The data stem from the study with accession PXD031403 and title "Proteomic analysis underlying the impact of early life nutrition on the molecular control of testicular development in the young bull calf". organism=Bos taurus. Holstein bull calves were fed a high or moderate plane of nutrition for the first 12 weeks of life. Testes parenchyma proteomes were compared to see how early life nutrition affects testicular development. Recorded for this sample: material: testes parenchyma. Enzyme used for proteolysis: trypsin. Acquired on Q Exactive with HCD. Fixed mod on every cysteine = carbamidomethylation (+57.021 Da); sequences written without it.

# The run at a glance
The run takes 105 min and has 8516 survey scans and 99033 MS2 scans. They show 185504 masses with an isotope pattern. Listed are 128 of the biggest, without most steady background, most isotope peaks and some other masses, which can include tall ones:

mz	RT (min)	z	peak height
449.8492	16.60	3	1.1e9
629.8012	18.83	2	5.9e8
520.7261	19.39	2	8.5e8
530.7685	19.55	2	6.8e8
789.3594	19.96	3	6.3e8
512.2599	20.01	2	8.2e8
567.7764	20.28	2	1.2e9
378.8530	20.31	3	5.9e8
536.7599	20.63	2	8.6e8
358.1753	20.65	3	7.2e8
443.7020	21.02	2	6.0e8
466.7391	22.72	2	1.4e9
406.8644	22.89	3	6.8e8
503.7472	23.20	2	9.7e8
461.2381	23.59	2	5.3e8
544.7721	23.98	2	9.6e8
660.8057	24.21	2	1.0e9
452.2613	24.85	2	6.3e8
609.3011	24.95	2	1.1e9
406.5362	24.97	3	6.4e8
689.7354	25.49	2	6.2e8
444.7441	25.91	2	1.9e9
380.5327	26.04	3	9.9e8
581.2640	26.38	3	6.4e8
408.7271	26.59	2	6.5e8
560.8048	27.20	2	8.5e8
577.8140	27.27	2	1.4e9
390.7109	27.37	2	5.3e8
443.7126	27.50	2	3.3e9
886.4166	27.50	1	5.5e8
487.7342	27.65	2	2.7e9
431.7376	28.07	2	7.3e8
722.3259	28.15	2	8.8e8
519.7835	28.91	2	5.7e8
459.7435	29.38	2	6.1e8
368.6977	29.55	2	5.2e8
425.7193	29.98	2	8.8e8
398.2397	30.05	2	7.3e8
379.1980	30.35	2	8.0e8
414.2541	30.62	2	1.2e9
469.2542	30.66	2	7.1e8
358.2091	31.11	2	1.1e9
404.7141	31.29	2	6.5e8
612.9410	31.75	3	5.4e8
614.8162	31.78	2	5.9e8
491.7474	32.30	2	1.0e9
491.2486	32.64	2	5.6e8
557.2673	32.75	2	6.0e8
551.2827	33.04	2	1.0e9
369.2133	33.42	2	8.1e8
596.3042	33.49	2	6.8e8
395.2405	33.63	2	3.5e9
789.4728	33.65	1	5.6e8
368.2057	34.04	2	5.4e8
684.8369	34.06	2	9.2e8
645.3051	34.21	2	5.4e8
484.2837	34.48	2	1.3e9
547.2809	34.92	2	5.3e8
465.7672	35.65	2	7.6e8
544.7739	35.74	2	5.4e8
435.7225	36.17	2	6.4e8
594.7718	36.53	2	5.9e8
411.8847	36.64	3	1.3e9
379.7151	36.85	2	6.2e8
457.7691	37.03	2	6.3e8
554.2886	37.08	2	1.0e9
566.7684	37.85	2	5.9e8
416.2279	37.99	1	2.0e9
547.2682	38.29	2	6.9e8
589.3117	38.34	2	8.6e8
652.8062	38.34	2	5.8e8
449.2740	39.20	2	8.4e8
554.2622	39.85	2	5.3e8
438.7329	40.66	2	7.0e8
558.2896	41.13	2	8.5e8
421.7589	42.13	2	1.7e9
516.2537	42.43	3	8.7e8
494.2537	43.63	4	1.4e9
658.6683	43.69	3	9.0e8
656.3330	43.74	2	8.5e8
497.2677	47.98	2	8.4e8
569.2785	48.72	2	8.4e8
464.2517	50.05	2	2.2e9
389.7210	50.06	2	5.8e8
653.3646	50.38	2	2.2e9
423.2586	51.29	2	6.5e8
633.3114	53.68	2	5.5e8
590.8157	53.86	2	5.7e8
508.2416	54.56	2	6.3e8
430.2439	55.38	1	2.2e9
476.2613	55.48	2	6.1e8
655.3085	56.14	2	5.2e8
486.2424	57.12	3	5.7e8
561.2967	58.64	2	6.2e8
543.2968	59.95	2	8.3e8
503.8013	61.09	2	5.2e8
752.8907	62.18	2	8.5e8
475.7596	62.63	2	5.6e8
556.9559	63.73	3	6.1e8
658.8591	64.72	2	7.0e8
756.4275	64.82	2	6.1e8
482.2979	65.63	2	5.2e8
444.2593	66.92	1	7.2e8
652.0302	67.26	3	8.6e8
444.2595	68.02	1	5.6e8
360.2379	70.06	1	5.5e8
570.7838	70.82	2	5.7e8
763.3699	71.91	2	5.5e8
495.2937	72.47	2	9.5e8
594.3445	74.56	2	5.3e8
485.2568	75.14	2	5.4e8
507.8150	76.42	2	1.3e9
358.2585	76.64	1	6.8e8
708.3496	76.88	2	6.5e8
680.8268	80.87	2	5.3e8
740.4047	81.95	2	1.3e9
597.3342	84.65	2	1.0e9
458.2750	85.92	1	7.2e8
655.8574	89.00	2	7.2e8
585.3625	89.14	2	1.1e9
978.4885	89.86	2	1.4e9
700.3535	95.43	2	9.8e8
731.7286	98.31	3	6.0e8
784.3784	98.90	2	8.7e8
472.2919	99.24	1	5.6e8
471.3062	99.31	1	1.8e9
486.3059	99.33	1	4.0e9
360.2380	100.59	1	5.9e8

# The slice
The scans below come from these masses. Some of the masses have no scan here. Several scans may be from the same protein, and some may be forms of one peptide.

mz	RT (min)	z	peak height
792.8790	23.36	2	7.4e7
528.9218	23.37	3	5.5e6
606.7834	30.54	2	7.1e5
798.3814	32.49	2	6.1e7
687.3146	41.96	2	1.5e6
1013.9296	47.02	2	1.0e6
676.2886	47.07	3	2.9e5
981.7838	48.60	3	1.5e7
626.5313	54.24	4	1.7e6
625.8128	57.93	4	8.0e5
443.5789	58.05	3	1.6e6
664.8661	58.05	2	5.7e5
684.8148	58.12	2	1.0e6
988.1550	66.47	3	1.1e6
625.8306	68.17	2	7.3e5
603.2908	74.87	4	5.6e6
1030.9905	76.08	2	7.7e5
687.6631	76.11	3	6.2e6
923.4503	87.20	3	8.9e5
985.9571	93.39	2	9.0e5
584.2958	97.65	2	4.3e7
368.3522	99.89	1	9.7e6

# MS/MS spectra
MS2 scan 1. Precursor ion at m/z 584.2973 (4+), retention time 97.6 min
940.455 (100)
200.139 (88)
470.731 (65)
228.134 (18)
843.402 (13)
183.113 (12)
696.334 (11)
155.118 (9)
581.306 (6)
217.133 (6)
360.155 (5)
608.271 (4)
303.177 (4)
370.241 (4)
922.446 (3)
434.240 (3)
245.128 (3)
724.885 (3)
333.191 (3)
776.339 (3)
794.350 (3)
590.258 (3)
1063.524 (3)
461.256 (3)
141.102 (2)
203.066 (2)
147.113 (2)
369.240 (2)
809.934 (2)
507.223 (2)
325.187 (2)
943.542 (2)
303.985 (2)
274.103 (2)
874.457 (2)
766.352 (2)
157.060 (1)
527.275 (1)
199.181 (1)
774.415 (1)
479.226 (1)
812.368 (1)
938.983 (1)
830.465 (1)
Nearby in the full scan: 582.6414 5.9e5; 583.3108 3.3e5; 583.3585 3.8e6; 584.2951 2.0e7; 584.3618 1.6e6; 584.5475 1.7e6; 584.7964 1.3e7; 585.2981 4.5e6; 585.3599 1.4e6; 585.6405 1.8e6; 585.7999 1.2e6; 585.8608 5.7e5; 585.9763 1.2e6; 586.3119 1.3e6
Call: SDAALEEAVAEVLDHRPIDQR
Estimated confidence: 90%
From: Exopolyphosphatase PRUNE1 (PRUNE1, Q5E9Y6)
Annotated peaks: b2 203.066; b3 274.103; y2 303.177; y7++ 461.256; y12++ 724.885; y13++ 774.415; y14++ 809.934; y15++ 874.457; y16++ 938.983
Likely interfering peptide: NLPFDFTWK (2+), giving y1 147.113; b2 228.134; b3 325.187; y2 333.191; y3 434.240; y4 581.306; y5 696.334; y6 843.402; y7 940.455

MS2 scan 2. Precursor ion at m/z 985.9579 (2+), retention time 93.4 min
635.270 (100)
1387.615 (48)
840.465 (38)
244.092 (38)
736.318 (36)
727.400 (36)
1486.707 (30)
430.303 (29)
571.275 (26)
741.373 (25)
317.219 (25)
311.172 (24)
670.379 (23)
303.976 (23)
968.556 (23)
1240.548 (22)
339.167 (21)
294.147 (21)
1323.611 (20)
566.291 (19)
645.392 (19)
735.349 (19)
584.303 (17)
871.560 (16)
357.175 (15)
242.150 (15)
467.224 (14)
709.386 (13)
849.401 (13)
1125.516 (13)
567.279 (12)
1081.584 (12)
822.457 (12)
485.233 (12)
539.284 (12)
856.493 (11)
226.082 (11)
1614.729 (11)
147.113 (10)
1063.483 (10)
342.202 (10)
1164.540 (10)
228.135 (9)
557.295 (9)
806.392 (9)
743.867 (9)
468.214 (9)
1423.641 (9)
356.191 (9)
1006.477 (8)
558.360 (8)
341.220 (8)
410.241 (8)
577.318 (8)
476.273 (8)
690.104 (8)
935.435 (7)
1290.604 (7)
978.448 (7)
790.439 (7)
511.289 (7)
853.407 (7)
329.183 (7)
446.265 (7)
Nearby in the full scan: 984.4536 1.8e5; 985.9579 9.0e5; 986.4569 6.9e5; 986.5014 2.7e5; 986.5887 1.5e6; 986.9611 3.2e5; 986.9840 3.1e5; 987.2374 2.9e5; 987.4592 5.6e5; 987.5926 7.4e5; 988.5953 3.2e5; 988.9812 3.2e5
Call: ENIQVFDFELTPEDM(ox)K
Estimated confidence: 99%
From: Dihydrodiol dehydrogenase 3 (P52898)
Annotated peaks: y1 147.113; b2-H2O 226.082; internal-NI 228.135; internal-IQ 242.150; b2 244.092; y2 294.147; a3 329.183; b3-H2O 339.167; internal-IQV 341.220; internal-NIQ 356.191; b3 357.175; b4-H2O 467.224; b4-NH3 468.214; b4 485.233; b5-H2O 566.291; b5-NH3 567.279; y5-CH4SO 571.275; b5 584.303; y5 635.270; y6 736.318; y7 849.401; y8 978.448; y9 1125.516; y10 1240.548; y11-CH4SO 1323.611; y11 1387.615; y13 1614.729

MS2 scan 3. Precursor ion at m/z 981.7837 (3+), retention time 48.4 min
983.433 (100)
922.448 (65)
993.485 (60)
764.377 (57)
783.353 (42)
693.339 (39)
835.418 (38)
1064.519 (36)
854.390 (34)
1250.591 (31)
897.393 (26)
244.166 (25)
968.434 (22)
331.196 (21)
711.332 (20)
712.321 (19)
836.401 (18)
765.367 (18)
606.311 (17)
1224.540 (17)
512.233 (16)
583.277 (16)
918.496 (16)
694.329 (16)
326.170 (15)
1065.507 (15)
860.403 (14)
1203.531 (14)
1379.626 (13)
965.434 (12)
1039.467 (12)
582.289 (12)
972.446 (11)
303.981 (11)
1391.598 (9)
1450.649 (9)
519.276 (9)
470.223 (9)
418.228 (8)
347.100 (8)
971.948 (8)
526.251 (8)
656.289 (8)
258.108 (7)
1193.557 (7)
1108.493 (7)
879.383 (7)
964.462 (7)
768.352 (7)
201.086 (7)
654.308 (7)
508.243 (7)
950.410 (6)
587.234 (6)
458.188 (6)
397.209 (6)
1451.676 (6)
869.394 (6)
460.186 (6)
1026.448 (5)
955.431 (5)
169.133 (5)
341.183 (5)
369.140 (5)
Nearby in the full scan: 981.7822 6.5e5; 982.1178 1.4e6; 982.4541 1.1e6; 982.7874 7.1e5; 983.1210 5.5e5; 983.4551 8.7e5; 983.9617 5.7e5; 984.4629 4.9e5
Call: EAPVEGEAAEPGSPTAAEGEAASAASSTSSPK
Estimated confidence: 98%
From: Myristoylated alanine-rich C-kinase substrate (MARCKS, P12624)
Annotated peaks: b2 201.086; y2 244.166; internal-GEA 258.108; internal-PVE 326.170; y3 331.196; internal-PTAA 341.183; b4 397.209; y4 418.228; internal-PTAAE 470.223; b5-H2O 508.243; internal-PVEGE 512.233; y5 519.276; b5 526.251; b6 583.277; y6 606.311; y7 693.339; b7 712.321; y8 764.377; b8 783.353; y9 835.418; b9 854.390; y19++ 860.403; y10 922.448; b10-H2O 965.434; y22-H2O++ 971.948; y22-NH3++ 972.446; b10 983.433; y11 993.485; y12 1064.519; y13 1193.557; b13 1224.540; y14 1250.591; y15 1379.626; y16 1450.649

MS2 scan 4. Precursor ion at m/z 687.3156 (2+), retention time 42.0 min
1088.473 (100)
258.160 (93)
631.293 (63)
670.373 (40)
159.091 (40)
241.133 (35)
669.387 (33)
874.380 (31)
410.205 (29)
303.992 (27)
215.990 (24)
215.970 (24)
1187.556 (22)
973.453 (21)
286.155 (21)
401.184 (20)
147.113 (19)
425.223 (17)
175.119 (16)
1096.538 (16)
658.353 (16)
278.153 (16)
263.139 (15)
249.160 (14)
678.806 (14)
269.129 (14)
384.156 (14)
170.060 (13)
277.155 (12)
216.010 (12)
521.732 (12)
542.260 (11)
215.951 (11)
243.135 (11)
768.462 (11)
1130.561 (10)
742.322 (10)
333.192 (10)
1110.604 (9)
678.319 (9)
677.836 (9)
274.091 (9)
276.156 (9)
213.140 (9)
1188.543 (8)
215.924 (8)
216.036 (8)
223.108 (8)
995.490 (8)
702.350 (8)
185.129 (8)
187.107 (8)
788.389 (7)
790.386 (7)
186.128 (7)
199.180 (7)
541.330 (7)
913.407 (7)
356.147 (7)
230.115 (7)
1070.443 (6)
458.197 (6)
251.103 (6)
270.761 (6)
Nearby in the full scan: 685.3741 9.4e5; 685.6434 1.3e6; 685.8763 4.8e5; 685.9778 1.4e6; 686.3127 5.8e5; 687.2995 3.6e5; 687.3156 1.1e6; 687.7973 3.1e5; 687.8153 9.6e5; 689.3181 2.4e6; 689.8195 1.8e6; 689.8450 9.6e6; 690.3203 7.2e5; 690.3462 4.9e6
Call: WVDVNEPEEEK
Estimated confidence: 99%
From: Protein transport protein sec16 (SEC16A, F1N6K7)
Annotated peaks: y1 147.113; imm. W 159.091; a2 258.160; y2 276.156; b2 286.155; internal-EPE 356.147; b3 401.184; y5 631.293; precursor-H2O++ 678.319; precursor-NH3++ 678.806; y6-H2O 742.322; y7 874.380; y8 973.453; y9 1088.473; y10 1187.556

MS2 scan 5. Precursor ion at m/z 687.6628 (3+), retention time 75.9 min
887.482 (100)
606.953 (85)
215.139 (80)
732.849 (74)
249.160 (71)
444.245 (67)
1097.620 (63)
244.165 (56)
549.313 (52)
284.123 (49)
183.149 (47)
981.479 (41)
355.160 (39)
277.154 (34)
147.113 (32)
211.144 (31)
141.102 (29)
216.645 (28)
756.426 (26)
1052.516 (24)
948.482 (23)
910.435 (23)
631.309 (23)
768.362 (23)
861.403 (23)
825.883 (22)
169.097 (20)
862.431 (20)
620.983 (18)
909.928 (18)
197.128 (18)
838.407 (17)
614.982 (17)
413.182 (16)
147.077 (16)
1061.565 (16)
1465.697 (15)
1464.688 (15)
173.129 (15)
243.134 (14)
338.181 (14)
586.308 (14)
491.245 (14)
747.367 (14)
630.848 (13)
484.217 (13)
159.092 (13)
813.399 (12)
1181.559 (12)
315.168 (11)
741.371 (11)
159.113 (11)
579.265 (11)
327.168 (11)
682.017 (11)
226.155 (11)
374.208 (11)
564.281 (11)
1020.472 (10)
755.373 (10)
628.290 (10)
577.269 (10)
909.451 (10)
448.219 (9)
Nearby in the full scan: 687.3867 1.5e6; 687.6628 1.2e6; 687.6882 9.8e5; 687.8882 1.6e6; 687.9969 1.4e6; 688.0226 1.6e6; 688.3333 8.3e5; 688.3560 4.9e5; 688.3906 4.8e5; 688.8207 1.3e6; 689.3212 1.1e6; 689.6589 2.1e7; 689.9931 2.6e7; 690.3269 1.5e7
Call: EIPADAPWEAPHAVEWDK
Estimated confidence: 99%
From: Amine oxidase [flavin-containing] A (MAOA, P21398)
Annotated peaks: y1 147.113; imm. W 159.092; a2 215.139; b2 243.134; internal-PAD 284.123; internal-PADA 355.160; internal-PWE 413.182; y3 448.219; internal-APWE 484.217; y8++ 491.245; y16+++ 606.953; y12++ 732.849; y6 747.367; y13++ 768.362; y14++ 825.883; y15++ 861.403; y16++ 909.928; y16++ 13C 910.435; y8 981.479; y9 1052.516; y10 1181.559; y12 1464.688; y12 13C 1465.697

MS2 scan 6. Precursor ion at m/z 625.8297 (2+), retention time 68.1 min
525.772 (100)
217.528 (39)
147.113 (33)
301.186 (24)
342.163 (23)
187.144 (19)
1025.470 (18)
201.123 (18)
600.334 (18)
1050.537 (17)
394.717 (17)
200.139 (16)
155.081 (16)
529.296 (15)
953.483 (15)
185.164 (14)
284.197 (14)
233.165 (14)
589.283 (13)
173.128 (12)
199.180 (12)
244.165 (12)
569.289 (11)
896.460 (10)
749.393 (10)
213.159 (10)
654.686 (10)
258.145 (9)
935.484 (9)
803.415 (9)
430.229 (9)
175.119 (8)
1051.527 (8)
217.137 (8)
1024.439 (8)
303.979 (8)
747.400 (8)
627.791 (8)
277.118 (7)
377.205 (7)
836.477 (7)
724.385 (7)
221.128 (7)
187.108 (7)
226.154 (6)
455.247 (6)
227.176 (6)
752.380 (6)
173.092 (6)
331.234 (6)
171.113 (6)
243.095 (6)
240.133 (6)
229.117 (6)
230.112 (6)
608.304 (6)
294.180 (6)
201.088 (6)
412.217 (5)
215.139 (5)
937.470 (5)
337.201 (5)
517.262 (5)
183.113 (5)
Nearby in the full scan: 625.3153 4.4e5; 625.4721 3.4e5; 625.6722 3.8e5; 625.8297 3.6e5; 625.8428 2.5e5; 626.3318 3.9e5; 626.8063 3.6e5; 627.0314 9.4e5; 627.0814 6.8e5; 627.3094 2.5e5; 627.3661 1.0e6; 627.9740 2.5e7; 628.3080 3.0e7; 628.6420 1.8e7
Call: ISPGFNNLNFK
Estimated confidence: 99%
From: TLC domain containing 4 (TLCD4, A0AAA9TFT5)
Annotated peaks: y1 147.113; a2 173.128; b2-H2O 183.113; b2 201.123; y2 294.180; y9-NH3++ 517.262; y9++ 525.772; y10++ 569.289; y6 749.393; y7 896.460; y8 953.483; y9 1050.537

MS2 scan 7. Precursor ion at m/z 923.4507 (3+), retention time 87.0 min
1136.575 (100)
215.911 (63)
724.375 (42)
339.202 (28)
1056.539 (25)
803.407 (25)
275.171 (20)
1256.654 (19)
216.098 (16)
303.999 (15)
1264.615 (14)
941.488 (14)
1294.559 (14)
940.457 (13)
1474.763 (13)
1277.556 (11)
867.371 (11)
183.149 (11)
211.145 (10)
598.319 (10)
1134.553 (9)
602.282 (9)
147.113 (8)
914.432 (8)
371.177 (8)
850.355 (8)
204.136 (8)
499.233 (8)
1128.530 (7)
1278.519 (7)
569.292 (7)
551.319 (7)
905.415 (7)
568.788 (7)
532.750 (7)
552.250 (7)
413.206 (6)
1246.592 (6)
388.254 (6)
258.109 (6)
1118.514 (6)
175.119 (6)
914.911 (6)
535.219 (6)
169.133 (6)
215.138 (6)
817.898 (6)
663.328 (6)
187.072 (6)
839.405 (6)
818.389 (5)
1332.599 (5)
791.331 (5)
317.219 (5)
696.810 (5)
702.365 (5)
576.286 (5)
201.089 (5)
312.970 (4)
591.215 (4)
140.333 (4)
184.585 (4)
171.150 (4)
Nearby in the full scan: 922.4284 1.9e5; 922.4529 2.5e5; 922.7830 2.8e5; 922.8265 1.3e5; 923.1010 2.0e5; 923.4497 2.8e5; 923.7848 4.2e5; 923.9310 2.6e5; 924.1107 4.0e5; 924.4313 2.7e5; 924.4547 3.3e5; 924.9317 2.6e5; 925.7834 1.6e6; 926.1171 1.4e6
Call: QAGSHAPM(ox)APVACPLQPVTDPFAFSR
Estimated confidence: 90%
From: Protein transport protein sec16 (SEC16A, F1N6K7)
Annotated peaks: y1 175.119; internal-AGS 216.098; internal-PLQ 339.202; internal-CPLQ 499.233; b6-NH3 535.219; b6 552.250; y10++ 568.788; y10++ 13C 569.292; y6 724.375; y14++ 817.898; y7 839.405; b9-NH3 850.355; b9 867.371; y8 940.457; b12 1134.553; y10 1136.575; y11 1264.615; b13-NH3 1277.556; b13 1294.559; y13 1474.763

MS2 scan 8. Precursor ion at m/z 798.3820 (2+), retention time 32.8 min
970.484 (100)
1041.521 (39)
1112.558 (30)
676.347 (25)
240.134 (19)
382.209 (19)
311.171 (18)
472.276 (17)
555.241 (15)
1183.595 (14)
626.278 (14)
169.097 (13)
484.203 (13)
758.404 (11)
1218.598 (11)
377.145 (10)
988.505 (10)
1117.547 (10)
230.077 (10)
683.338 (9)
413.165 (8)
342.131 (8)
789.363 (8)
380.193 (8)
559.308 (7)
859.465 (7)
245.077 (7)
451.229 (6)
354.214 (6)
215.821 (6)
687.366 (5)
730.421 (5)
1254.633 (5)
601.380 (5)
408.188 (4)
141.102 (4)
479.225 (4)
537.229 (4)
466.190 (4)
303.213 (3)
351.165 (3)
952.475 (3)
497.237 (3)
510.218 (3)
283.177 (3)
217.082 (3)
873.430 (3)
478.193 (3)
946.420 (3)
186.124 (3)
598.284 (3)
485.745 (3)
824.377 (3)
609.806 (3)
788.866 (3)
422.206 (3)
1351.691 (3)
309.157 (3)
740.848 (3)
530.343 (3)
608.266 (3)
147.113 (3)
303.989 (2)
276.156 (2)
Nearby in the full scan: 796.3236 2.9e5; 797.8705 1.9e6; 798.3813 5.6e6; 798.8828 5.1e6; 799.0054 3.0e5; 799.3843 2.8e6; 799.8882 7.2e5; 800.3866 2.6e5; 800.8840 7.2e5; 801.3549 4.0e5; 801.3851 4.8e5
Call: DEPAAAAPDAGASPVEK
Estimated confidence: 99%
From: Myristoylated alanine-rich C-kinase substrate (MARCKS, P12624)
Annotated peaks: internal-PA-CO 141.102; y1 147.113; internal-PA 169.097; a2 217.082; internal-PAA 240.134; b2 245.077; y2 276.156; internal-PAAA 311.171; b3 342.131; internal-PAAAA 382.209; b4 413.165; b5-H2O 466.190; y4 472.276; b5 484.203; y10++ 485.745; b6-H2O 537.229; b6 555.241; y5 559.308; a7 598.284; b7-H2O 608.266; b7 626.278; y15++ 676.347; y7 687.366; y8 758.404; y9 873.430; y10-H2O 952.475; y10 970.484; y11 1041.521; y12 1112.558; y13 1183.595; y14 1254.633; y15 1351.691

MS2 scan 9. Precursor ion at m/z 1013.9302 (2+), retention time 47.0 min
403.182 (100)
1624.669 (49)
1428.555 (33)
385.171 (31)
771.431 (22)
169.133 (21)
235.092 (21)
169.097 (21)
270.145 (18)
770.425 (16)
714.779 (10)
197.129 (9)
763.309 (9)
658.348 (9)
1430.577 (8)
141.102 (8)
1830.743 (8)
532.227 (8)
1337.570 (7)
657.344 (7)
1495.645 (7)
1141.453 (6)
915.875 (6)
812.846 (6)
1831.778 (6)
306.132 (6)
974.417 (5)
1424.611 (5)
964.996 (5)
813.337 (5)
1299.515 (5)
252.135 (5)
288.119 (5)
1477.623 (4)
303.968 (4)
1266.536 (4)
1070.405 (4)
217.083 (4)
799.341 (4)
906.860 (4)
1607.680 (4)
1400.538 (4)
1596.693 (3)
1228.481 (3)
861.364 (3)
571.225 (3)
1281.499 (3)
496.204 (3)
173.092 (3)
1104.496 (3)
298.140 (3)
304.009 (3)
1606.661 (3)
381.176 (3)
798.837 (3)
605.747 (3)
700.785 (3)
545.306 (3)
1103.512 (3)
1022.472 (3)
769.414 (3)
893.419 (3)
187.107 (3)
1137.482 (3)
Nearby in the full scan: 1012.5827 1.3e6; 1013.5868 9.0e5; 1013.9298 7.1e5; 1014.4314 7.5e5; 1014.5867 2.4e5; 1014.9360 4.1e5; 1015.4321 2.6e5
Call: PVPGFEEHEDEASAEPATD
Estimated confidence: 99%
From: Protein farnesyltransferase subunit beta (FNTB, P49355)
Annotated peaks: internal-PA-CO 141.102; internal-PA 169.097; a2 169.133; internal-AT 173.092; b2 197.129; y2-H2O 217.083; y2 235.092; internal-PAT-H2O 252.135; internal-PAT 270.145; y3-H2O 288.119; internal-AEP 298.140; y3 306.132; y4-H2O 385.171; y4 403.182; y5 532.227; y13++ 700.785; b15++ 812.846; b16++ 861.364; b8 893.419; y17-H2O++ 906.860; y17++ 915.875; b9 1022.472; b10 1137.482; b11 1266.536; b12 1337.570; y13 1400.538; b13 1424.611; b14-H2O 1477.623; b14 1495.645; a15 1596.693; b15-H2O 1606.661; b15 1624.669; y17 1830.743

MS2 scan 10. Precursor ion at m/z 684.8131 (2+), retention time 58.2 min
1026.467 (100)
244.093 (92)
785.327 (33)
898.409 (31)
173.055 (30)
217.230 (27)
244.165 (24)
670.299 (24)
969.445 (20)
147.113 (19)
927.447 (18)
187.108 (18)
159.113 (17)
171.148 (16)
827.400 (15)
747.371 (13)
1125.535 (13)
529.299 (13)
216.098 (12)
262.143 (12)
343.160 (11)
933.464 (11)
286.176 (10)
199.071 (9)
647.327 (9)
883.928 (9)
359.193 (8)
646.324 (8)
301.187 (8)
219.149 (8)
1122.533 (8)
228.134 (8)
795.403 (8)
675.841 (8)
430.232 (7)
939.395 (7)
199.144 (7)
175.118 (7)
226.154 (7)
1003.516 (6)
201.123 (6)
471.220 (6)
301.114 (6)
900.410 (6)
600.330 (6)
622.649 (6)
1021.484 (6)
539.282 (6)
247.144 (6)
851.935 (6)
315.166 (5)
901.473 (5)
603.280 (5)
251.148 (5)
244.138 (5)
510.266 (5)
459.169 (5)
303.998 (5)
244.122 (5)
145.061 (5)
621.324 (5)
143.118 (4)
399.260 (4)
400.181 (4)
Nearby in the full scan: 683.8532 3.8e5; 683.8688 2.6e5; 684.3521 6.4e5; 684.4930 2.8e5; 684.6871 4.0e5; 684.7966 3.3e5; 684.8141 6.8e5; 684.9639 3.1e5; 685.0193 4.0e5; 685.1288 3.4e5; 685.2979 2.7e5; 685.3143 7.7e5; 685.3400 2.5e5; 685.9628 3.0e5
Call: DGAVGALDCTFSR
Estimated confidence: 99%
From: Protein transport protein sec16 (SEC16A, F1N6K7)
Annotated peaks: a2 145.061; b2 173.055; y1 175.118; a3 216.098; internal-GAV 228.134; b3 244.093; y2-H2O 244.138; a4 315.166; b4 343.160; b5 400.181; b6 471.220; y4 510.266; y5 670.299; y6 785.327; y7 898.409; y8 969.445; y9 1026.467; y10 1125.535
Likely interfering peptide: SVVLMSHLGRPDGVPM(ox)PDK (3+), giving y1 147.113; b2 187.108; b3 286.176; y3 359.193; b4 399.260; y5 603.280

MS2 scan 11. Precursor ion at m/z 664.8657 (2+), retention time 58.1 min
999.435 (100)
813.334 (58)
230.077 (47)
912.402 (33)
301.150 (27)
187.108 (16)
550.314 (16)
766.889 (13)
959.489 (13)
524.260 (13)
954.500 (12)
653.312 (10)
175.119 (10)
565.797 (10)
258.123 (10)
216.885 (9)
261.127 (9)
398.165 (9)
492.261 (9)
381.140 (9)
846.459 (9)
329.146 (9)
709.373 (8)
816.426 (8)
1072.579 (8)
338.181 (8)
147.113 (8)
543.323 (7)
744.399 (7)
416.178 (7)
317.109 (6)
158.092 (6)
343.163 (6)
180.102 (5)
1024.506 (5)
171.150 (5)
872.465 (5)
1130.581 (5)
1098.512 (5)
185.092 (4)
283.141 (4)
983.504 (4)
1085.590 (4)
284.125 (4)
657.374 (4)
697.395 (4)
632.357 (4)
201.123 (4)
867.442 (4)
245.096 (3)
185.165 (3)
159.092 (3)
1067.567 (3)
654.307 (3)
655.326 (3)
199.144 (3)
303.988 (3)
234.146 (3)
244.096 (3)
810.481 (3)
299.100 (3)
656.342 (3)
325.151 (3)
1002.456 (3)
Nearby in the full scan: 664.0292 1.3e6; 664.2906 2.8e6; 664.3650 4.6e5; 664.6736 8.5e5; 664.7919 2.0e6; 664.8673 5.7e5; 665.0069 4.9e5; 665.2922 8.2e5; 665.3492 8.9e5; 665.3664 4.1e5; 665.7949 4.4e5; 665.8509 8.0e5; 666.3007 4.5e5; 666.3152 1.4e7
Call: VVFHDVGVLTDK
Estimated confidence: 90%
From: Xyloside xylosyltransferase 1 (XXYLT1, Q1RMU6)
Annotated peaks: y1 147.113; a2 171.150; b2 199.144; y9++ 492.261; y10++ 565.797; y6 632.357; precursor-NH3++ 656.342; y8 846.459; y9 983.504; y10 1130.581
Likely interfering peptide: GGDVSVCEWYR (2+), giving y1 175.119; b3 230.077; b4 329.146; y2 338.181; b5 416.178; y3 524.260; y5 813.334; y6 912.402; y7 999.435

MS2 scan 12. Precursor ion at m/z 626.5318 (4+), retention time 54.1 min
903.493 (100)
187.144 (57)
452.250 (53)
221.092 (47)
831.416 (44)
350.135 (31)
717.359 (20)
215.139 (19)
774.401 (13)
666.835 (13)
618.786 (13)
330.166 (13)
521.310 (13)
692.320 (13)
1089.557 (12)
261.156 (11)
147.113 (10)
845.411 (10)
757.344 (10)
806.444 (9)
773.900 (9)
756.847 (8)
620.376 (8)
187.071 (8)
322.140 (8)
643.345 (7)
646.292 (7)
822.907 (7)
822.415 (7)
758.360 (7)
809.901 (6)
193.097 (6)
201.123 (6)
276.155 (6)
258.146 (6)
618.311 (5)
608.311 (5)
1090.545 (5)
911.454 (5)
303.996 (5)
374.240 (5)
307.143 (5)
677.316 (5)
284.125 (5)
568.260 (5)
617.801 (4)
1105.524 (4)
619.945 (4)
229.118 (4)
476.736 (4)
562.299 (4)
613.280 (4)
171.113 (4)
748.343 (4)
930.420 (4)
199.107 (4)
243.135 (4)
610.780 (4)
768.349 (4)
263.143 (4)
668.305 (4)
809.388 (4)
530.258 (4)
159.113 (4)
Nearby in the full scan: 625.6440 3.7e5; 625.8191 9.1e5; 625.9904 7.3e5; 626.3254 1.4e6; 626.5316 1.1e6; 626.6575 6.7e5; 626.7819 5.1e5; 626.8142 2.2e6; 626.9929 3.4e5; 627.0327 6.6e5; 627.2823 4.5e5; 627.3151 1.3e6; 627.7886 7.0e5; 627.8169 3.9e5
Call: TPYHFPTM(ox)EFTENNDRTVCK
Estimated confidence: 90%
From: Clusterin (CLU, P17697)
Annotated peaks: y1 147.113; a2 171.113; b2 199.107; y2 307.143; y9++ 568.260; y10++ 618.786; y15+++ 619.945; b5 646.292; y11++ 692.320; y12++ 756.847; y12++ 13C 757.344

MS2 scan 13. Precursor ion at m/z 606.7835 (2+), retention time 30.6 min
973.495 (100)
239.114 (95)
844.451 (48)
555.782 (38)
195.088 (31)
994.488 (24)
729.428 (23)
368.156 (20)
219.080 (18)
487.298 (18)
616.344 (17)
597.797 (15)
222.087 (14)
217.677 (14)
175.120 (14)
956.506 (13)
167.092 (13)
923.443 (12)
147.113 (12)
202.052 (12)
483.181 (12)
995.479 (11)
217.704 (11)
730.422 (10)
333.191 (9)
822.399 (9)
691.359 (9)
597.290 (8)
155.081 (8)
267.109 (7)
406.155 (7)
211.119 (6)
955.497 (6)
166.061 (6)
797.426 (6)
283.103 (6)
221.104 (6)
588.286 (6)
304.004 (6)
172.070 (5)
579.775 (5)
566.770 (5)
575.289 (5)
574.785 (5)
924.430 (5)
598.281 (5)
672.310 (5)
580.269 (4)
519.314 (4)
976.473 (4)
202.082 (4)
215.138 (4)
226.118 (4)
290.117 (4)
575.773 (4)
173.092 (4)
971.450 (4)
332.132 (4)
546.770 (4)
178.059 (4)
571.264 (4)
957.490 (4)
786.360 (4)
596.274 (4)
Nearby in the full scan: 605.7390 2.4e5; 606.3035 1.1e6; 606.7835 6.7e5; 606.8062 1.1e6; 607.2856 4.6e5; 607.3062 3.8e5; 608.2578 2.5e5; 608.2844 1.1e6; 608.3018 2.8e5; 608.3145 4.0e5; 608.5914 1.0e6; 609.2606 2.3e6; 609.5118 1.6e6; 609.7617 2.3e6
Call: AM(ox)ATMGDTLASK
Estimated confidence: 90%
From: Protein transport protein sec16 (SEC16A, F1N6K7)
Annotated peaks: y1 147.113; b2-CH4SO 155.081; b2 219.080; b3-CH4SO 226.118; b3 290.117; y5 519.314; y11++ 571.264; precursor-CH4SO++ 574.785; precursor-CH4SO++ 13C 575.289; y7 691.359; y8 822.399; y9 923.443; y10-H2O 976.473; y10 994.488

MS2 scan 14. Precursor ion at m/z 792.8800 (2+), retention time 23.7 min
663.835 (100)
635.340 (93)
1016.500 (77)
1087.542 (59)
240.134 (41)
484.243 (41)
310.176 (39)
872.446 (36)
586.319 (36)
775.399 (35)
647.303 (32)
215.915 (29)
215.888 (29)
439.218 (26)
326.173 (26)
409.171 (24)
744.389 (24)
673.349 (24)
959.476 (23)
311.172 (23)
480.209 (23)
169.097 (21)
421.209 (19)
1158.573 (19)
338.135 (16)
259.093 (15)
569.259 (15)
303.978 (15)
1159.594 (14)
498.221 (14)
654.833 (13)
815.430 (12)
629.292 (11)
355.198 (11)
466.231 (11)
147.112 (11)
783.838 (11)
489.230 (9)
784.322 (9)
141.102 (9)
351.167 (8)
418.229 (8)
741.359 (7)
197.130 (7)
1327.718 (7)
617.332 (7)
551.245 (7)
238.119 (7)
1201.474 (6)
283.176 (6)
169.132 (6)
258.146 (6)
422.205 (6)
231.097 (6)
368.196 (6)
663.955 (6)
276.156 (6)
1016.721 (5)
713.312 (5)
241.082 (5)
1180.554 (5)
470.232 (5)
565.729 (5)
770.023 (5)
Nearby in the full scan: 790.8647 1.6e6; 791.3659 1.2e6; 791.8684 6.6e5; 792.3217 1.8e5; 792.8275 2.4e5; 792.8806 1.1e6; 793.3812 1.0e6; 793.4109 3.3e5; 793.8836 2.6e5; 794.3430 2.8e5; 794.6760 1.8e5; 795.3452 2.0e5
Call: EEPAAAGSGAASPAAAEK
Estimated confidence: 99%
From: Myristoylated alanine-rich C-kinase substrate (MARCKS, P12624)
Annotated peaks: internal-PA-CO 141.102; y1 147.112; internal-PA 169.097; a2 231.097; internal-PAA 240.134; b2-H2O 241.082; y2-H2O 258.146; b2 259.093; y2 276.156; internal-PAAA 311.172; b3-H2O 338.135; b4-H2O 409.171; y4 418.229; b5-H2O 480.209; b5 498.221; b6-H2O 551.245; b6 569.259; y6 586.319; y16-H2O++ 654.833; y16++ 663.835; y7 673.349; b8 713.312; y8 744.389; y9 815.430; y10 872.446; y11 959.476; y12 1016.500; y13 1087.542; y14 1158.573

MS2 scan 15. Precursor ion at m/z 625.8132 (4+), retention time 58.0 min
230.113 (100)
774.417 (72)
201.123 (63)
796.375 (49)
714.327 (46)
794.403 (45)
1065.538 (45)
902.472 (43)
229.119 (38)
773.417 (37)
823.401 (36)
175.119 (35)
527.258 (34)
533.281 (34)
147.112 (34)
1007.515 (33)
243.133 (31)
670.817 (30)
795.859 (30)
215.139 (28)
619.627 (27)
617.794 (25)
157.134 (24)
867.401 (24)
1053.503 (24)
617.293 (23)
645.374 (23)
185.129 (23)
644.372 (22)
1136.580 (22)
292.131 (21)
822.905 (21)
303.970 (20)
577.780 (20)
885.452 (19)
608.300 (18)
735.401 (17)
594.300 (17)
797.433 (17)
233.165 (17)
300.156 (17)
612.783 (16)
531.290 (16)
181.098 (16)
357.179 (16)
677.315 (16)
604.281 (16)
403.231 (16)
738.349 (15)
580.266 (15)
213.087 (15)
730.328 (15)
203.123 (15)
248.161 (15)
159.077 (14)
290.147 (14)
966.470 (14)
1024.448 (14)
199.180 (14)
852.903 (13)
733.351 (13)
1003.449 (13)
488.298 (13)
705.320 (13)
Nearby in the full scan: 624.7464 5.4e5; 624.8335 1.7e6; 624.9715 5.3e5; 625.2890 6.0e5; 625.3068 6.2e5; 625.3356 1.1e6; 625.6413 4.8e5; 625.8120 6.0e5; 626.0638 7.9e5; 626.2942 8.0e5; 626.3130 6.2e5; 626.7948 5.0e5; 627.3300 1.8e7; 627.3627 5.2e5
Call: APTVETVVLYSGETPSEHDQGKR
Estimated confidence: 90%
From: Large ribosomal subunit protein bL32m (MRPL32, Q2TBI6)
Annotated peaks: y1 175.119; y4 488.298; y9++ 527.258; y10++ 577.780; y12++ 670.817; y13-H2O++ 705.320; y13++ 714.327; y14++ 795.859; b8 797.433; y9 1053.503
Likely interfering peptide: LAYQELQIDR (2+), giving b2 185.129; y2 290.147; y3 403.231; y4 531.290; y5 644.372; y6 773.417

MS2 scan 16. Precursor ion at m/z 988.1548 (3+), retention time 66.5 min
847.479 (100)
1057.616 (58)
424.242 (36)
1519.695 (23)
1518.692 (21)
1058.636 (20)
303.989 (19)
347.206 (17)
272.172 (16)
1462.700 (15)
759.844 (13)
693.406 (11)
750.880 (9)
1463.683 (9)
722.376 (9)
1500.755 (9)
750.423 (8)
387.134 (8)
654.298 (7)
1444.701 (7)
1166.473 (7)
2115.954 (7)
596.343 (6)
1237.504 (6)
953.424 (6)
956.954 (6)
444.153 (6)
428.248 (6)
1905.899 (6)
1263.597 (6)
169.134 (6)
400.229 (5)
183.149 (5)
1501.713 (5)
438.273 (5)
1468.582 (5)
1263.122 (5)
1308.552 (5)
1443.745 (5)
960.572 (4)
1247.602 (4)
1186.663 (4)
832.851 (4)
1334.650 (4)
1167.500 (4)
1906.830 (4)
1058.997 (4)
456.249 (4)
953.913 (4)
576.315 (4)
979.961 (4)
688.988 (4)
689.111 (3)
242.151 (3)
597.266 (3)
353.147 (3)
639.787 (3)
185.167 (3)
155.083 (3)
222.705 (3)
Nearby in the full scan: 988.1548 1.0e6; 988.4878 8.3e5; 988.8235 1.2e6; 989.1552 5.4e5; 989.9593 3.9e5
Call: AGLPVPHTNTGDSSQGPCEPLPGPPVQPR
Estimated confidence: 99%
From: Protein transport protein sec16 (SEC16A, F1N6K7)
Annotated peaks: internal-GP 155.083; b3 242.151; y2 272.172; y6++ 347.206; internal-PCE 387.134; y3 400.229; y8++ 424.242; b5 438.273; internal-GPCE 444.153; internal-PGPPVQ 576.315; y5 596.343; internal-PCEPL 597.266; y6 693.406; y13++ 722.376; y7 750.423; y14++ 750.880; y8 847.479; b19++ 953.424; y9 960.572; y10 1057.616; y11 1186.663; b13 1247.602; b14 1334.650; y13 1443.745; b15-H2O 1444.701; b15 1462.700; y14 1500.755; b16-H2O 1501.713; b16 1519.695; b21 2115.954

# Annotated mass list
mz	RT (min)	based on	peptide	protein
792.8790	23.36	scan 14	EEPAAAGSGAASPAAAEK	MARCKS
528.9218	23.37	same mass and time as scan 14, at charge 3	EEPAAAGSGAASPAAAEK	MARCKS
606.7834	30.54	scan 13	AM(ox)ATMGDTLASK	SEC16A
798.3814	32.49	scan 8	DEPAAAAPDAGASPVEK	MARCKS
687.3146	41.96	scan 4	WVDVNEPEEEK	SEC16A
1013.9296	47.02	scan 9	PVPGFEEHEDEASAEPATD	FNTB
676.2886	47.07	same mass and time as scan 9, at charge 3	PVPGFEEHEDEASAEPATD	FNTB
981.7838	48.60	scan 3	EAPVEGEAAEPGSPTAAEGEAASAASSTSSPK	MARCKS
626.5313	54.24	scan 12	TPYHFPTM(ox)EFTENNDRTVCK	CLU
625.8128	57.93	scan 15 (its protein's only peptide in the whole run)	APTVETVVLYSGETPSEHDQGKR	MRPL32 (rests on one peptide)
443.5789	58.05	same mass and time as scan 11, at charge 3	VVFHDVGVLTDK	XXYLT1
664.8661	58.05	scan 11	VVFHDVGVLTDK	XXYLT1
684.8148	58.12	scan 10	DGAVGALDCTFSR	SEC16A
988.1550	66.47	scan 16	AGLPVPHTNTGDSSQGPCEPLPGPPVQPR	SEC16A
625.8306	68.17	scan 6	ISPGFNNLNFK	TLCD4
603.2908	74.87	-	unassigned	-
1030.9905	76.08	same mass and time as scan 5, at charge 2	EIPADAPWEAPHAVEWDK	MAOA
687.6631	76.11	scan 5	EIPADAPWEAPHAVEWDK	MAOA
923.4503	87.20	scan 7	QAGSHAPM(ox)APVACPLQPVTDPFAFSR	SEC16A
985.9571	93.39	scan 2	ENIQVFDFELTPEDM(ox)K	Dihydrodiol dehydrogenase 3 (P52898)
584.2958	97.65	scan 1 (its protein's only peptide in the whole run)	SDAALEEAVAEVLDHRPIDQR	PRUNE1 (rests on one peptide)
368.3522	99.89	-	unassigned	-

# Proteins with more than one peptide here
- Scans 3, 8 and 14: 3 peptides of Myristoylated alanine-rich C-kinase substrate (MARCKS, P12624). These scans cover residues 70-136 of its 333 residues.
- Scans 4, 7, 10, 13 and 16: 5 peptides of Protein transport protein sec16 (SEC16A, F1N6K7). These scans cover residues 34-59, 90-118, 982-994, 1700-1711 and 2116-2126 of its 2328 residues.